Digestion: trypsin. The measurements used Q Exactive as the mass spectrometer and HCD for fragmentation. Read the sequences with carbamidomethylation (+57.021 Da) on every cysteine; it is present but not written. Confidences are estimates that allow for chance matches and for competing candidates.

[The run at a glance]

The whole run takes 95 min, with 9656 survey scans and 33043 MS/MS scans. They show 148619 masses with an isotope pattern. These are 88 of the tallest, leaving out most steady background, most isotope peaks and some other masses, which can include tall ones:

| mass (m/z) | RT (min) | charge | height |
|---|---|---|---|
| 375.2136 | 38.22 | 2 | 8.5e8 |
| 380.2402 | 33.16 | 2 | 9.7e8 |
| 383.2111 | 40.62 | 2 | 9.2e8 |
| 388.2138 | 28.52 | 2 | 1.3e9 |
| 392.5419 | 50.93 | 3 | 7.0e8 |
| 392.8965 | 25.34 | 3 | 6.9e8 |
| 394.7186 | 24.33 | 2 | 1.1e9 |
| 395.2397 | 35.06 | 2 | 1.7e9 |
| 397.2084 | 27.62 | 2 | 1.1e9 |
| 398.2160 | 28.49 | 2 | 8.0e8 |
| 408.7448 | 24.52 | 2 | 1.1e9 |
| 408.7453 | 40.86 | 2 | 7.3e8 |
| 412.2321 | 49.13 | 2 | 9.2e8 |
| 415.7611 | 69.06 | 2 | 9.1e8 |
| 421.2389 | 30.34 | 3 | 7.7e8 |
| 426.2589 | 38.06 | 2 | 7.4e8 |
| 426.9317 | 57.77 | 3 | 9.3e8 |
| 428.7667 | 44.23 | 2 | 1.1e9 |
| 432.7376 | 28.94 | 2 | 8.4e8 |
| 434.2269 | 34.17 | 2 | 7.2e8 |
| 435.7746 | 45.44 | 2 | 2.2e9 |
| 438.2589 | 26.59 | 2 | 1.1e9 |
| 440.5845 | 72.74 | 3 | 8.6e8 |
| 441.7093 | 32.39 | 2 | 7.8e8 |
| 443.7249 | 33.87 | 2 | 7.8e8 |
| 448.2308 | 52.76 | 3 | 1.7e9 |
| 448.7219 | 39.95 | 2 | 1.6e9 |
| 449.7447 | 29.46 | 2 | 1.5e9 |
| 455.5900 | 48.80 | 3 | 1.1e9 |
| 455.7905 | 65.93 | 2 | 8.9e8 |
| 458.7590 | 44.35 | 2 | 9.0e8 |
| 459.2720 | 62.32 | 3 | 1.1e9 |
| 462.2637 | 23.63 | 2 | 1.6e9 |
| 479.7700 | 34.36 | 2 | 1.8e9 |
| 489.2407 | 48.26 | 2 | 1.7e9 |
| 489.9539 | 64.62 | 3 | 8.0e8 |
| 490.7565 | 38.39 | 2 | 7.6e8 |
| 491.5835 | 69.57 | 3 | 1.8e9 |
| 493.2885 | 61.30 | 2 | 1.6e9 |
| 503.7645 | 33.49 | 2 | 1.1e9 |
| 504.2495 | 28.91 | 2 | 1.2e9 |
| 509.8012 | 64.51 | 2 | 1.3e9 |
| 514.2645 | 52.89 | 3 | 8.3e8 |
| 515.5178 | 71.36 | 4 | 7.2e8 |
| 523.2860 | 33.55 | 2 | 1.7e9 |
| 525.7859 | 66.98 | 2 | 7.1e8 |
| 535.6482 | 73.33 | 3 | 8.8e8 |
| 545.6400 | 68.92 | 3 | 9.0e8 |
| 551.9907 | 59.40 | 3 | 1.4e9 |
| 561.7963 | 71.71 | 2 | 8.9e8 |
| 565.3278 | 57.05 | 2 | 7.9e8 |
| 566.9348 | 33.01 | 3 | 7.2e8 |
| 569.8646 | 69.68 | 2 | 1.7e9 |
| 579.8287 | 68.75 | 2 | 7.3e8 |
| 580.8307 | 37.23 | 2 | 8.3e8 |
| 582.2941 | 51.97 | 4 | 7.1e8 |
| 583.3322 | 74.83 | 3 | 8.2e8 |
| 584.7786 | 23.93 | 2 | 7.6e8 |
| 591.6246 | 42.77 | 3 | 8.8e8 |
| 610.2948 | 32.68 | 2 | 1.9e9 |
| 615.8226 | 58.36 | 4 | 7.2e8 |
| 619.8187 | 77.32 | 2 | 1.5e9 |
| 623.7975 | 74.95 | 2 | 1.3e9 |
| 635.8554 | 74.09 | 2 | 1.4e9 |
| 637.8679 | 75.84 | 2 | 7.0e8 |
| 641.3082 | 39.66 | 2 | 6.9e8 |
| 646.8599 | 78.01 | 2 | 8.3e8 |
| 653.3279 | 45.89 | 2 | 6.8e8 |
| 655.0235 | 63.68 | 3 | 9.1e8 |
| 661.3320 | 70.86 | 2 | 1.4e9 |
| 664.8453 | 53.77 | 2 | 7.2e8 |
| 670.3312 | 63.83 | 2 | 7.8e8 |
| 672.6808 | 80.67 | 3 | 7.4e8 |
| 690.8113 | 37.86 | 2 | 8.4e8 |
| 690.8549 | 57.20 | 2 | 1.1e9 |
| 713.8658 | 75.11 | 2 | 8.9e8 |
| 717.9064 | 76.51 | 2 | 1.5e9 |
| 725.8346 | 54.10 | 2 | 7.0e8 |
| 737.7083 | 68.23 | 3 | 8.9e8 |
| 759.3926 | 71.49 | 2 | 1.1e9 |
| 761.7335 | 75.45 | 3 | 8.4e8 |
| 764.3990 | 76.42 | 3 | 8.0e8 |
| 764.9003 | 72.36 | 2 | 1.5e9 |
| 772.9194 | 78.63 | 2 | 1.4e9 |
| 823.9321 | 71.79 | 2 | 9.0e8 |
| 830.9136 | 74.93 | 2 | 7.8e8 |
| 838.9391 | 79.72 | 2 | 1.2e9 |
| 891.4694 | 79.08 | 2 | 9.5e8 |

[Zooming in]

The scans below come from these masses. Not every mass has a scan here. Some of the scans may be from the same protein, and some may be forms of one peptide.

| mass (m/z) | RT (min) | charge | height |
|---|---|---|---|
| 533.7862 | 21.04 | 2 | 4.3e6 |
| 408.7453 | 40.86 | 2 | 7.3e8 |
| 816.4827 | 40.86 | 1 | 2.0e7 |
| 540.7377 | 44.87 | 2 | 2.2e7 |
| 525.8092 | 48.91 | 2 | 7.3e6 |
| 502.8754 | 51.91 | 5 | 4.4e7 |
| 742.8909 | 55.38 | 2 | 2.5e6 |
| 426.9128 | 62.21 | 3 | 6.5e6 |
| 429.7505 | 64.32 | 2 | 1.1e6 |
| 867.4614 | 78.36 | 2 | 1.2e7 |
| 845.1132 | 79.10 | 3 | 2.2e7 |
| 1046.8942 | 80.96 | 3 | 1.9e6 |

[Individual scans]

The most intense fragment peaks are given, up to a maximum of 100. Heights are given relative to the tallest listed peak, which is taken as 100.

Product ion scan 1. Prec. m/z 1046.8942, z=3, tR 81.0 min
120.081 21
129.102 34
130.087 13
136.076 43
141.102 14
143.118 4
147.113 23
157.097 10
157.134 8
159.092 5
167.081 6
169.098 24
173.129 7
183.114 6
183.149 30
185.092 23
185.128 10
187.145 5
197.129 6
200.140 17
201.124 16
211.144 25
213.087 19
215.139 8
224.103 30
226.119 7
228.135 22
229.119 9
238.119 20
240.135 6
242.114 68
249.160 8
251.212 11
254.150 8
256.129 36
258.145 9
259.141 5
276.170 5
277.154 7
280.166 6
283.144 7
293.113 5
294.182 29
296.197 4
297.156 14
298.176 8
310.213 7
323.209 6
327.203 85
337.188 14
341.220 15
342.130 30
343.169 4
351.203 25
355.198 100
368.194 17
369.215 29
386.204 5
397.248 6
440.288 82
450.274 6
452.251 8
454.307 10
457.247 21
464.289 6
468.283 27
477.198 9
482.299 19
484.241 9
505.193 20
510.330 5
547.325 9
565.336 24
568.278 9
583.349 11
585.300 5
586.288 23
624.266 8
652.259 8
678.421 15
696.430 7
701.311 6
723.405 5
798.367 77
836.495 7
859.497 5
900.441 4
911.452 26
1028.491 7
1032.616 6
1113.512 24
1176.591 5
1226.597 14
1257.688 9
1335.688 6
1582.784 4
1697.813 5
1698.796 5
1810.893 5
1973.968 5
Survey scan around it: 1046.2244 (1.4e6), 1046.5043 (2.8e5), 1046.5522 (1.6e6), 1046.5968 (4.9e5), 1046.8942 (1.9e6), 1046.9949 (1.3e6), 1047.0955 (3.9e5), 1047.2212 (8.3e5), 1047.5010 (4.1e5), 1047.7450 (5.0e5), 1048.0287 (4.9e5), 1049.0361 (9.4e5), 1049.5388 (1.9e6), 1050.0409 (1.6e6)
Likeliest peptide: LPSGLPASLLTLYLDNNKISDIPDEYFK selected as M+2
Posterior probability: 99%
Ions assigned:
* 120.081 = immonium F
* 129.102 = y1-H2O
* 130.087 = y1-NH3
* 136.076 = immonium Y
* 147.113 = y1
* 183.149 = a2
* 211.144 = b2
* 224.103 = int PSG-H2O
* 238.119 = int PAS-H2O
* 240.135 = int SGL-H2O
* 242.114 = int PSG
* 256.129 = int PAS
* 258.145 = int SGL
* 276.170 = y2-H2O
* 277.154 = y2-NH3
* 280.166 = b3-H2O
* 294.182 = y2
* 298.176 = b3
* 327.203 = a4
* 337.188 = b4-H2O
* 342.130 = int PDE
* 355.198 = b4
* 369.215 = int LPAS
* 440.288 = a5
* 450.274 = b5-H2O
* 452.251 = int PSGLP
* 457.247 = y3
* 468.283 = b5
* 482.299 = int PASLL
* 505.193 = int PDEY
* 547.325 = b6-H2O
* 565.336 = b6
* 568.278 = y4-H2O
* 583.349 = int PASLLT
* 586.288 = y4
* 652.259 = int PDEYF
* 701.311 = y5
* 723.405 = b8
* 798.367 = y6
* 836.495 = b9
* 911.452 = y7
* 1032.616 = b11-H2O
* 1113.512 = y9
* 1226.597 = y10
* 1582.784 = y13
* 1697.813 = y14
* 1810.893 = y15
* 1973.968 = y16

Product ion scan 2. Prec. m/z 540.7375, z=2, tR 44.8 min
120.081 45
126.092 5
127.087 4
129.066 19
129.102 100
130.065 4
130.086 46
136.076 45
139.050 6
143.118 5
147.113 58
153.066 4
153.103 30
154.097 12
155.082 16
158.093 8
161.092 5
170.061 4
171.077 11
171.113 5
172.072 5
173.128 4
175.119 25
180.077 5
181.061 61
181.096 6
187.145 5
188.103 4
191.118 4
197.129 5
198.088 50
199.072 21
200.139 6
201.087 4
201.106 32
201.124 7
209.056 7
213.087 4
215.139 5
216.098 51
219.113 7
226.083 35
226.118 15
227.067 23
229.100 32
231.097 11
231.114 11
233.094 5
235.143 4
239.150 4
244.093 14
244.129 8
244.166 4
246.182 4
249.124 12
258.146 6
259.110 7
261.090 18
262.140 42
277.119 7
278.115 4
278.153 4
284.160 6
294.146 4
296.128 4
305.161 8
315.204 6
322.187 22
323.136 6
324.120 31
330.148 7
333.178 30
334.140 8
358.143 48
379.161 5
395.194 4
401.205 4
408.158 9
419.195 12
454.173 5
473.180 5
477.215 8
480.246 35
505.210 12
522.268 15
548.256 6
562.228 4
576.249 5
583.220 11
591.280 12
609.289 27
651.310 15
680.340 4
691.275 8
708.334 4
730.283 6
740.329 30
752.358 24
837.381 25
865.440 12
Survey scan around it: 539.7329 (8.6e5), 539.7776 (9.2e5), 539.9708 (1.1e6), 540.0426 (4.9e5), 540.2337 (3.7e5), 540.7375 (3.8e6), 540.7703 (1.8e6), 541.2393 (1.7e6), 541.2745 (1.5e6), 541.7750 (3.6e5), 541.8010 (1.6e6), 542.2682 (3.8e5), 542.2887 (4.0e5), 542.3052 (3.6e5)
Likeliest peptide: QDPMEFADK
Posterior probability: 99%
Ions assigned:
* 120.081 = immonium F
* 129.102 = y1-H2O
* 130.086 = y1-NH3
* 147.113 = y1
* 216.098 = a2
* 226.083 = b2-H2O
* 227.067 = b2-NH3
* 244.093 = b2
* 244.129 = y2-H2O
* 262.140 = y2
* 323.136 = b3-H2O
* 324.120 = b3-NH3
* 333.178 = y3
* 334.140 = int FAD
* 358.143 = int PME
* 408.158 = int MEF
* 419.195 = y7²⁺
* 454.173 = b4-H2O
* 480.246 = y4
* 505.210 = int PMEF
* 576.249 = int PMEFA
* 583.220 = b5-H2O
* 591.280 = y5-H2O
* 609.289 = y5
* 691.275 = int PMEFAD
* 730.283 = b6-H2O
* 740.329 = y6
* 837.381 = y7
Likely interfering peptide: TNLTEAEFR (2+, m/z 540.77): y1 175.119, y2 322.187, y4 522.268, y5 651.310, y6 752.358, y7 865.440

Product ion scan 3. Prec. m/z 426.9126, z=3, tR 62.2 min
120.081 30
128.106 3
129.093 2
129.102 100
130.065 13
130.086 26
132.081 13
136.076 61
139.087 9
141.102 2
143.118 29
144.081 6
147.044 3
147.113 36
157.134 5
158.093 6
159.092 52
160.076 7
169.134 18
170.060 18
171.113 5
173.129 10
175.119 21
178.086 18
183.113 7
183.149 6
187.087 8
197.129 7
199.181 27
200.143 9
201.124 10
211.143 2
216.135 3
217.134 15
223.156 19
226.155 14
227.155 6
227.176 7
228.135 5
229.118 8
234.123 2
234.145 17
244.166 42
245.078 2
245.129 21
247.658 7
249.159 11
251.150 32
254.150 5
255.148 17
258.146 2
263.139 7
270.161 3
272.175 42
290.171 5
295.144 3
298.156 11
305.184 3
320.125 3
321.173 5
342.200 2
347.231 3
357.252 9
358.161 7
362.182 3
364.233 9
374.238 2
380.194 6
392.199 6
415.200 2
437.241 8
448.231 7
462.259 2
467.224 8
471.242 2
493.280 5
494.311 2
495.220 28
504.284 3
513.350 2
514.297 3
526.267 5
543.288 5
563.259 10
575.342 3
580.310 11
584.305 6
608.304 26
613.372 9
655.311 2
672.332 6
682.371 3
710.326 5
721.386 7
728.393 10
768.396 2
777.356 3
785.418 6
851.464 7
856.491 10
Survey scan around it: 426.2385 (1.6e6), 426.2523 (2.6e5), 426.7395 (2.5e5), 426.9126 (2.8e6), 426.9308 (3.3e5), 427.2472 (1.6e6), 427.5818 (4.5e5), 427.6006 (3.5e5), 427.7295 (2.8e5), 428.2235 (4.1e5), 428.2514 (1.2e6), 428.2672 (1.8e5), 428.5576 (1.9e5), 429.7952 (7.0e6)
Likeliest peptide: KWIDELHLPK
Posterior probability: 98%
Ions assigned:
* 129.102 = y1-H2O
* 130.086 = y1-NH3
* 147.113 = y1
* 158.093 = b2²⁺
* 159.092 = immonium W
* 226.155 = y2-H2O
* 244.166 = y2
* 247.658 = y4²⁺
* 298.156 = b2-NH3
* 357.252 = y3
* 494.311 = y4
* 526.267 = b4-NH3
* 543.288 = b4
* 655.311 = b5-NH3
* 672.332 = b5
* 768.396 = b6-NH3
* 785.418 = b6
* 851.464 = y7

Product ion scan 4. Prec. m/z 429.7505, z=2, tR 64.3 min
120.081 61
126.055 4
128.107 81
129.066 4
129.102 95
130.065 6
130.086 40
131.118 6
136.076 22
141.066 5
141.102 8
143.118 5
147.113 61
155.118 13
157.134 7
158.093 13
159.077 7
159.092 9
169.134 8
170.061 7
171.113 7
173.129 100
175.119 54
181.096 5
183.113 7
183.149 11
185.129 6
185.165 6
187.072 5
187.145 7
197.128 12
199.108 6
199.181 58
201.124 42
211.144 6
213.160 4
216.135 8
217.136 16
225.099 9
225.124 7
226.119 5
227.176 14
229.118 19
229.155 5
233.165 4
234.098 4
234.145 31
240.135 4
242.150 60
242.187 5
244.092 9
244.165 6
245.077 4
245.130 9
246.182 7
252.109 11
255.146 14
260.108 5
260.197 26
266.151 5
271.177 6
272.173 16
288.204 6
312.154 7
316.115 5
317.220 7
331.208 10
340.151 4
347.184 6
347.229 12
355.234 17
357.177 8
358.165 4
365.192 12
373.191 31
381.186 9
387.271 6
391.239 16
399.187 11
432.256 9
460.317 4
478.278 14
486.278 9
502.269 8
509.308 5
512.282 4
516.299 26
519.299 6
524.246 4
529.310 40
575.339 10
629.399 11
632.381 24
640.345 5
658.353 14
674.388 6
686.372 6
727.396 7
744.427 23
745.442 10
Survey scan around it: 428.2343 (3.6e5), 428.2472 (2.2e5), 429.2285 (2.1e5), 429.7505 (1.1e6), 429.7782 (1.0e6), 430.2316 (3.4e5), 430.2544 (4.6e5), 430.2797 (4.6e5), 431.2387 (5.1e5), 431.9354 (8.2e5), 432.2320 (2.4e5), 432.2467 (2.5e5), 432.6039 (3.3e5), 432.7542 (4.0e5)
Likeliest peptide: [Acetyl]-IQDILSK
Posterior probability: 90%
Ions assigned:
* 128.107 = a1
* 129.102 = y1-H2O
* 130.086 = y1-NH3
* 147.113 = y1
* 216.135 = y2-H2O
* 234.145 = y2
* 266.151 = b2-H2O
* 347.229 = y3
* 399.187 = b3
* 460.317 = y4
* 575.339 = y5
* 686.372 = y6-NH3

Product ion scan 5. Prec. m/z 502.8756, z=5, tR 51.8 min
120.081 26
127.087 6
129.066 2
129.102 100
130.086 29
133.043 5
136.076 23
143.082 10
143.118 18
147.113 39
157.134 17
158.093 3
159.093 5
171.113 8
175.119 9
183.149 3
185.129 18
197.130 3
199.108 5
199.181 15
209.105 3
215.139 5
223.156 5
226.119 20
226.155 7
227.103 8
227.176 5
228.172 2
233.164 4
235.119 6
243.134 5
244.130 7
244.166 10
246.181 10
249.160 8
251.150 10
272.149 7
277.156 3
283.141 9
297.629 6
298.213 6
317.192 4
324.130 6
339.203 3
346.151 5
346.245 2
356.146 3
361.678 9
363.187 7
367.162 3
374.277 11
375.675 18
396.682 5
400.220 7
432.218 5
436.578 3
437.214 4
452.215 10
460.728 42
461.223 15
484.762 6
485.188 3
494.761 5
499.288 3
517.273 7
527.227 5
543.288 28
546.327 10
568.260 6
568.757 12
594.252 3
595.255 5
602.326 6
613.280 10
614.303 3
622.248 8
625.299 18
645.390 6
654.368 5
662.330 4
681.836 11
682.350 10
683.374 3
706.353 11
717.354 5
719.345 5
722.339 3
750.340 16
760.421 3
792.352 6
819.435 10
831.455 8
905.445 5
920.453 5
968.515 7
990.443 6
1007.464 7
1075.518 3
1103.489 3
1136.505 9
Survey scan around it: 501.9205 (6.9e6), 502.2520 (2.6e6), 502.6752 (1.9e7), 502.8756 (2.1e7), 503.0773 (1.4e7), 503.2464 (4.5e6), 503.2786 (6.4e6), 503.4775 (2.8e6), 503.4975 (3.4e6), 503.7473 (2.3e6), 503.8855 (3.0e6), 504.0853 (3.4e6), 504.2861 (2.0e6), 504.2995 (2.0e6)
Likeliest peptide: KPEEEHLGILGPQLHADVGDKVK selected as M+1
Posterior probability: 99%
Ions assigned:
* 129.102 = y1-H2O
* 130.086 = y1-NH3
* 147.113 = y1
* 226.155 = b2
* 228.172 = y2-H2O
* 246.181 = y2
* 283.141 = int GPQ
* 324.130 = int HAD
* 339.203 = int PQL
* 356.146 = int PEE
* 367.162 = b6-NH3²⁺
* 374.277 = y3
* 375.675 = b6²⁺
* 400.220 = int VGDK
* 432.218 = b7²⁺
* 437.214 = int EHLG
* 452.215 = b8-NH3²⁺
* 460.728 = b8²⁺
* 484.762 = y9²⁺
* 485.188 = int PEEE
* 517.273 = b9²⁺
* 546.327 = y5
* 602.326 = b11²⁺
* 613.280 = b5
* 622.248 = int PEEEH
* 645.390 = y6
* 662.330 = int PQLHAD
* 750.340 = b6
* 760.421 = y7
* 831.455 = y8
* 920.453 = b8
* 968.515 = y9

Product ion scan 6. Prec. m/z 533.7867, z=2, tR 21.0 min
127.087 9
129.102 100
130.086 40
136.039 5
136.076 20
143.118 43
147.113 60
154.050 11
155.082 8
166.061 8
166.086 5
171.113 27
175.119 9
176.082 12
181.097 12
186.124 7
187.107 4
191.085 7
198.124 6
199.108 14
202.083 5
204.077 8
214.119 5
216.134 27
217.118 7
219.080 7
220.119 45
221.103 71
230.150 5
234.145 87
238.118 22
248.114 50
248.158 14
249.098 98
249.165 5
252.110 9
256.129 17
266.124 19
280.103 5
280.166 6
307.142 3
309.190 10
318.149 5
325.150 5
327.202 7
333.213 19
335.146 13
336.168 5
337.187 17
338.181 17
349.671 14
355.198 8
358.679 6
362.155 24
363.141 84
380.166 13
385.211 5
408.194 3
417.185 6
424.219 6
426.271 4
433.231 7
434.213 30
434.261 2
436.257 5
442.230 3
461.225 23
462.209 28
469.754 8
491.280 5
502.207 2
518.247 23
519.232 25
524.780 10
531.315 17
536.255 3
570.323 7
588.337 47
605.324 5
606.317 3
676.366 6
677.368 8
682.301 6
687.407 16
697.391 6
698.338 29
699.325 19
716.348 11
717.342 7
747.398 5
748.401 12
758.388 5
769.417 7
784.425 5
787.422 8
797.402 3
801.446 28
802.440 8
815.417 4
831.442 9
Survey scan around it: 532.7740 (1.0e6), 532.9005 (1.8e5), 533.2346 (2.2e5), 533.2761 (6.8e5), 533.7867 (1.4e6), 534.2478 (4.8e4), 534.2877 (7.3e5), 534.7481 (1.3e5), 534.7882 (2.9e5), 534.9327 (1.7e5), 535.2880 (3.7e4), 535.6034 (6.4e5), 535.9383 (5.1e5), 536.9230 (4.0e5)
Likeliest peptide: QHNVGPTVSK
Posterior probability: 99%
Ions assigned:
* 127.087 = int GP-CO
* 129.102 = y1-H2O
* 130.086 = y1-NH3
* 147.113 = y1
* 155.082 = int GP
* 171.113 = int PT-CO
* 181.097 = int PT-H2O
* 186.124 = int NV-CO
* 187.107 = int VS
* 199.108 = int PT
* 214.119 = int NV
* 216.134 = y2-H2O
* 217.118 = y2-NH3
* 234.145 = y2
* 238.118 = int GPT-H2O
* 248.114 = b2-H2O
* 249.098 = b2-NH3
* 252.110 = int HN
* 256.129 = int GPT
* 266.124 = b2
* 333.213 = y3
* 355.198 = int VGPT
* 358.679 = b7-H2O²⁺
* 362.155 = b3-H2O
* 363.141 = b3-NH3
* 380.166 = b3
* 385.211 = int PTVS
* 434.261 = y4
* 461.225 = b4-H2O
* 462.209 = b4-NH3
* 469.754 = y9²⁺
* 518.247 = b5-H2O
* 519.232 = b5-NH3
* 524.780 = prec-H2O²⁺
* 531.315 = y5
* 536.255 = b5
* 570.323 = y6-H2O
* 588.337 = y6
* 687.407 = y7
* 716.348 = b7-H2O
* 784.425 = y8-NH3
* 801.446 = y8
* 815.417 = b8-H2O

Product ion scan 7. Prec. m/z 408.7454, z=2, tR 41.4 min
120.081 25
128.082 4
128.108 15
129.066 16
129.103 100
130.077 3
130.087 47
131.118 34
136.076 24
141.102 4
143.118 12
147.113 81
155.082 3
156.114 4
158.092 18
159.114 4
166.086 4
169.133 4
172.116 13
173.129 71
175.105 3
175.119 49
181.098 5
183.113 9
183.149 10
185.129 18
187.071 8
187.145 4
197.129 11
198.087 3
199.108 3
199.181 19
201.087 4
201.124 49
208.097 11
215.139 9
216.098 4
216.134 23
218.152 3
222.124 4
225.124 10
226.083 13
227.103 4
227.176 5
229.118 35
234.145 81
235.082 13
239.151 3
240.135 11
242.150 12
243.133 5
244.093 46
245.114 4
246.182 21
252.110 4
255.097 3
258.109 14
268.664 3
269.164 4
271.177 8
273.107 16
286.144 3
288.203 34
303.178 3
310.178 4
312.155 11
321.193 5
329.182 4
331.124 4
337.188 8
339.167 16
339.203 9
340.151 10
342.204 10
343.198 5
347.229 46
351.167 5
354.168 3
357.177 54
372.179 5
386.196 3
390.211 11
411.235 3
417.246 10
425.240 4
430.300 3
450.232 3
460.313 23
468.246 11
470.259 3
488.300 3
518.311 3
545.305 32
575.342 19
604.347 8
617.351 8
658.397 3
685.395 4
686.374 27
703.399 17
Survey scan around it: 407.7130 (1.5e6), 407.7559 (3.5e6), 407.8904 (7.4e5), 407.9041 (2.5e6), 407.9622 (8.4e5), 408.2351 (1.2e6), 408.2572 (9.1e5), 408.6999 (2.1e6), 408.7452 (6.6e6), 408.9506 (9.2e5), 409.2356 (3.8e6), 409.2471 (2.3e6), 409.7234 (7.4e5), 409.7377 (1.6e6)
Relative to scan 4, this peptide measures about 42.01 Da lighter. Shared peaks include scan 4's y1, y2, y3, y4 and y5. Shifted by that mass: that scan's b3 to 357.177.
Likeliest peptide: IQDILSK
Posterior probability: 95%
Ions assigned:
* 129.103 = y1-H2O
* 130.087 = y1-NH3
* 147.113 = y1
* 216.134 = y2-H2O
* 225.124 = b2-NH3
* 234.145 = y2
* 242.150 = b2
* 329.182 = a3
* 339.167 = b3-H2O
* 340.151 = b3-NH3
* 342.204 = int DIL
* 343.198 = y6-H2O²⁺
* 347.229 = y3
* 357.177 = b3
* 460.313 = y4
* 470.259 = b4
* 575.342 = y5
* 685.395 = y6-H2O
* 686.374 = y6-NH3
* 703.399 = y6

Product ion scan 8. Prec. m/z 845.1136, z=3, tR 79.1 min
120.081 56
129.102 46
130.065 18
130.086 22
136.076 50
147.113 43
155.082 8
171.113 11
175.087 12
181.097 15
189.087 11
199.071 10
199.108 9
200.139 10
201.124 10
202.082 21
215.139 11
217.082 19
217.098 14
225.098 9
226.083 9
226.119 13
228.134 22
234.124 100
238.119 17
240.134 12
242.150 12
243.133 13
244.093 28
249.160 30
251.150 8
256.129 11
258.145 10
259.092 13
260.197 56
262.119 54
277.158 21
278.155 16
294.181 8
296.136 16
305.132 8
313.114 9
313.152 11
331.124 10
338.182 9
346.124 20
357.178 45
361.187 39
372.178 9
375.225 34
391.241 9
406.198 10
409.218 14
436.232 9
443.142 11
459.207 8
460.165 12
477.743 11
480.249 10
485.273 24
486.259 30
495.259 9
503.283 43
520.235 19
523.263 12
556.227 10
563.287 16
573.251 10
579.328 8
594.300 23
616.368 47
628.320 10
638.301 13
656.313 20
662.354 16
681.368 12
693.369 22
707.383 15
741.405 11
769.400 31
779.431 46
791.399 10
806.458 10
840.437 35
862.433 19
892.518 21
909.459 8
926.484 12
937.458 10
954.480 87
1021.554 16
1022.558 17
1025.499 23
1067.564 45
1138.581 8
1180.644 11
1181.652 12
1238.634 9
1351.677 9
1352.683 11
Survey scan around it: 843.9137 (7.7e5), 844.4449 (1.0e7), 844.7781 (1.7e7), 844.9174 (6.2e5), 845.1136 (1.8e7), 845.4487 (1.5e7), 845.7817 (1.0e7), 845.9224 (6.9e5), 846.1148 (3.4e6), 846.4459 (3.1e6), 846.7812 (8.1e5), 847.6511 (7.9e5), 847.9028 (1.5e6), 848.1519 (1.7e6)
Likeliest peptide: EKPQSSISGLLGPTLYAEVGDIMK
Posterior probability: 90%
Ions assigned:
* 129.102 = y1-H2O
* 130.086 = y1-NH3
* 136.076 = immonium Y
* 147.113 = y1
* 240.134 = b2-H2O
* 258.145 = b2
* 278.155 = y2
* 391.241 = y3
* 563.287 = y5
* 662.354 = y6
* 791.399 = y7
* 862.433 = y8
* 1025.499 = y9
* 1138.581 = y10

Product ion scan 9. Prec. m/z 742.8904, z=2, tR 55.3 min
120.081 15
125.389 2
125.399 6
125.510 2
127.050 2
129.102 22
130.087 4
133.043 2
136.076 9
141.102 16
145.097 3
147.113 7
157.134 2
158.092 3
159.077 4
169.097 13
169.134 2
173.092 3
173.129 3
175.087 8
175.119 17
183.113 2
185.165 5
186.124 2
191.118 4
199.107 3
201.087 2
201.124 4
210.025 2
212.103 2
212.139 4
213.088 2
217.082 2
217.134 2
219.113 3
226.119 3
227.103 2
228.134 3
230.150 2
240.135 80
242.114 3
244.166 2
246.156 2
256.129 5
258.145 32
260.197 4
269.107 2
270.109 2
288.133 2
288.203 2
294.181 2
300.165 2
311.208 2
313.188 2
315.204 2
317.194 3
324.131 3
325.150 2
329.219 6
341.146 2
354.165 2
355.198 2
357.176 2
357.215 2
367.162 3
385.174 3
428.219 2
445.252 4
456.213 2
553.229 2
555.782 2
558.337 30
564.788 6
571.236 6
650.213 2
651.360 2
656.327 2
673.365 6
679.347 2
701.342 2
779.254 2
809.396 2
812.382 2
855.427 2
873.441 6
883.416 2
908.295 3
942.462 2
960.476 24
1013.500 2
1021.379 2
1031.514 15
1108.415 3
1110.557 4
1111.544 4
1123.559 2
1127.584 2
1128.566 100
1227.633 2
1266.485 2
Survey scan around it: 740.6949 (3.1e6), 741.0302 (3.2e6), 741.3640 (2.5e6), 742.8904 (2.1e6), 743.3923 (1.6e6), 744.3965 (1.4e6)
Likeliest peptide: GSLVPASEAN[Deamidated]LQAAR
Posterior probability: 99%
Ions assigned:
* 127.050 = b2-H2O
* 141.102 = int PA-CO
* 158.092 = y1-NH3
* 159.077 = int AS
* 169.097 = int PA
* 173.092 = int EA-CO
* 173.129 = int SL-CO
* 175.119 = y1
* 183.113 = int SL-H2O
* 201.087 = int EA
* 201.124 = int SL
* 217.082 = int SE
* 230.150 = a3
* 240.135 = b3-H2O
* 246.156 = y2
* 256.129 = int PAS
* 258.145 = b3
* 300.165 = y3-NH3
* 313.188 = int LQA
* 317.194 = y3
* 329.219 = a4
* 355.198 = int VPAS
* 357.176 = int N[Deamidated]LQ
* 357.215 = b4
* 385.174 = int PASE
* 445.252 = y4
* 456.213 = int PASEA
* 555.782 = y11-H2O²⁺
* 558.337 = y5
* 564.788 = y11²⁺
* 571.236 = int PASEAN[Deamidated]
* 673.365 = y6
* 855.427 = y8-H2O
* 873.441 = y8
* 942.462 = y9-H2O
* 960.476 = y9
* 1013.500 = y10-H2O
* 1031.514 = y10
* 1110.557 = y11-H2O
* 1111.544 = y11-NH3
* 1128.566 = y11
* 1227.633 = y12

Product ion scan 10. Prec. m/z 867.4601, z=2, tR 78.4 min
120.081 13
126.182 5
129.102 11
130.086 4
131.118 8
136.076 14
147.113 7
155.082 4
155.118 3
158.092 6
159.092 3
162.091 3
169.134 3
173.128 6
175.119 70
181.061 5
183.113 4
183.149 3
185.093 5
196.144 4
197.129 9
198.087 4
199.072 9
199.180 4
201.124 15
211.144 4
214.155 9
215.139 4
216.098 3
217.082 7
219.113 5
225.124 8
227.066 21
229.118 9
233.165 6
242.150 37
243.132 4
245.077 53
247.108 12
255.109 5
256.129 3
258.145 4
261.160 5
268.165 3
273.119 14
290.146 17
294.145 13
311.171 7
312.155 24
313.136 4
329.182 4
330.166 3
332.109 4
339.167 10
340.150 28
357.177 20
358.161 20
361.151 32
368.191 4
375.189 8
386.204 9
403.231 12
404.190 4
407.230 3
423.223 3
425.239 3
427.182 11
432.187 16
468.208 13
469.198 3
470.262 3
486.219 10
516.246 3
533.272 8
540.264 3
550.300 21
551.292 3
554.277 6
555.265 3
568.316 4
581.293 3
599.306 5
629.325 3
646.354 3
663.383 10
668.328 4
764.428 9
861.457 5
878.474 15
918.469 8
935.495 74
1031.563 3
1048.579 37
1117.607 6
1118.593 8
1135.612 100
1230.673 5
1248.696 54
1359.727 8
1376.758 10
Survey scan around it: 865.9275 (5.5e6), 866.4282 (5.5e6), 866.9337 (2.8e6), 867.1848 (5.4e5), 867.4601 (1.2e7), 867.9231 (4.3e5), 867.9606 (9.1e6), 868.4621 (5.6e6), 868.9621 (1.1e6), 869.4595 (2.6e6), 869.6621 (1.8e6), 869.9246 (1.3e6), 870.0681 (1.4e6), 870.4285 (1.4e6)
Likeliest peptide: EDLQLSLGNTLFIDR
Posterior probability: 99%
Ions assigned:
* 120.081 = immonium F
* 158.092 = y1-NH3
* 173.128 = int LS-CO
* 175.119 = y1
* 183.113 = int LS-H2O
* 197.129 = int TL-H2O
* 198.087 = int NT-H2O
* 201.124 = int LS
* 214.155 = int LQ-CO
* 215.139 = int TL
* 216.098 = int NT
* 217.082 = a2
* 227.066 = b2-H2O
* 229.118 = int DL
* 233.165 = int LF-CO
* 242.150 = int LQ
* 245.077 = b2
* 258.145 = int SLG
* 261.160 = int LF
* 273.119 = y2-NH3
* 290.146 = y2
* 311.171 = int QLS-H2O
* 329.182 = int QLS
* 330.166 = a3
* 340.150 = b3-H2O
* 357.177 = int DLQ
* 358.161 = b3
* 386.204 = y3-NH3
* 403.231 = y3
* 468.208 = b4-H2O
* 469.198 = b4-NH3
* 470.262 = int DLQL
* 486.219 = b4
* 533.272 = y4-NH3
* 550.300 = y4
* 581.293 = b5-H2O
* 599.306 = b5
* 646.354 = y5-NH3
* 663.383 = y5
* 668.328 = b6-H2O
* 764.428 = y6
* 878.474 = y7
* 918.469 = y8-NH3
* 935.495 = y8
* 1048.579 = y9
* 1117.607 = y10-H2O
* 1118.593 = y10-NH3
* 1135.612 = y10
* 1248.696 = y11
* 1359.727 = y12-NH3
* 1376.758 = y12

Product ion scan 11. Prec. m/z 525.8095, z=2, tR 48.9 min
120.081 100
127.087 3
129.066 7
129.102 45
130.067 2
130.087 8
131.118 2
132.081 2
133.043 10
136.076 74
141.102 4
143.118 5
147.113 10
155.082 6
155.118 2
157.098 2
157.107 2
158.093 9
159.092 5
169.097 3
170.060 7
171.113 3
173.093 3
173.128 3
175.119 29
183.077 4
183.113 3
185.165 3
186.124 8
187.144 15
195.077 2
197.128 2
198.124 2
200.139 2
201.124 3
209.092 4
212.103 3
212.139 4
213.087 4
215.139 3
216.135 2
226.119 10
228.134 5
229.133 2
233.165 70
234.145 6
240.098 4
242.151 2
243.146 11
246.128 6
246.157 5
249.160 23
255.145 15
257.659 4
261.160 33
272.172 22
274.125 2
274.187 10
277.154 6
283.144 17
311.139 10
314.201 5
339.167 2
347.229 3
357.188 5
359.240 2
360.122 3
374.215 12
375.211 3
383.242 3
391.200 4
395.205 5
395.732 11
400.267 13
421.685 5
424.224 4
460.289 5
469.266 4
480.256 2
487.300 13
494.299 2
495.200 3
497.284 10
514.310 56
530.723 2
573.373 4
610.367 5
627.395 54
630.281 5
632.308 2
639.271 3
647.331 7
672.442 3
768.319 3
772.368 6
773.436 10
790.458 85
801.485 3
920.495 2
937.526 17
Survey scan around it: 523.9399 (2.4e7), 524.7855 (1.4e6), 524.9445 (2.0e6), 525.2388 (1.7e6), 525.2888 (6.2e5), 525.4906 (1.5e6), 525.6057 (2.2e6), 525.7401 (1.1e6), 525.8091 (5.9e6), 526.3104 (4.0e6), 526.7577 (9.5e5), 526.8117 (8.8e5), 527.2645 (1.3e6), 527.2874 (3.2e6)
Likeliest peptide: KAWKIYNK
Posterior probability: 35%
Ions assigned:
* 129.102 = y1-H2O
* 130.087 = y1-NH3
* 136.076 = immonium Y
* 147.113 = y1
* 159.092 = immonium W
* 183.113 = b2-NH3
* 200.139 = b2
* 243.146 = y2-H2O
* 257.659 = b4²⁺
* 314.201 = b5²⁺
* 395.732 = b6²⁺
* 424.224 = y3
* 497.284 = b4-NH3
* 514.310 = b4
* 610.367 = b5-NH3
* 627.395 = b5
* 773.436 = b6-NH3
* 790.458 = b6

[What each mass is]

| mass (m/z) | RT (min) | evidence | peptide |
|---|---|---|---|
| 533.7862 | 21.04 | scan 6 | QHNVGPTVSK |
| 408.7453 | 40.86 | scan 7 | IQDILSK |
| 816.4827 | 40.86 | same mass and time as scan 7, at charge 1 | IQDILSK |
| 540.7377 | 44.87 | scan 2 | QDPMEFADK |
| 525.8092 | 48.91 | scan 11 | KAWKIYNK (only a guess) |
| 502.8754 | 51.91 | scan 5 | KPEEEHLGILGPQLHADVGDKVK selected as M+1 |
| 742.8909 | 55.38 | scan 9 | GSLVPASEAN[Deamidated]LQAAR |
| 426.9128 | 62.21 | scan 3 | KWIDELHLPK |
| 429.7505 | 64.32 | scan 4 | [Acetyl]-IQDILSK |
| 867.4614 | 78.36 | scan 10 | EDLQLSLGNTLFIDR |
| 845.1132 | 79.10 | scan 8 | EKPQSSISGLLGPTLYAEVGDIMK |
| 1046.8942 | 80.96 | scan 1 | LPSGLPASLLTLYLDNNKISDIPDEYFK selected as M+2 |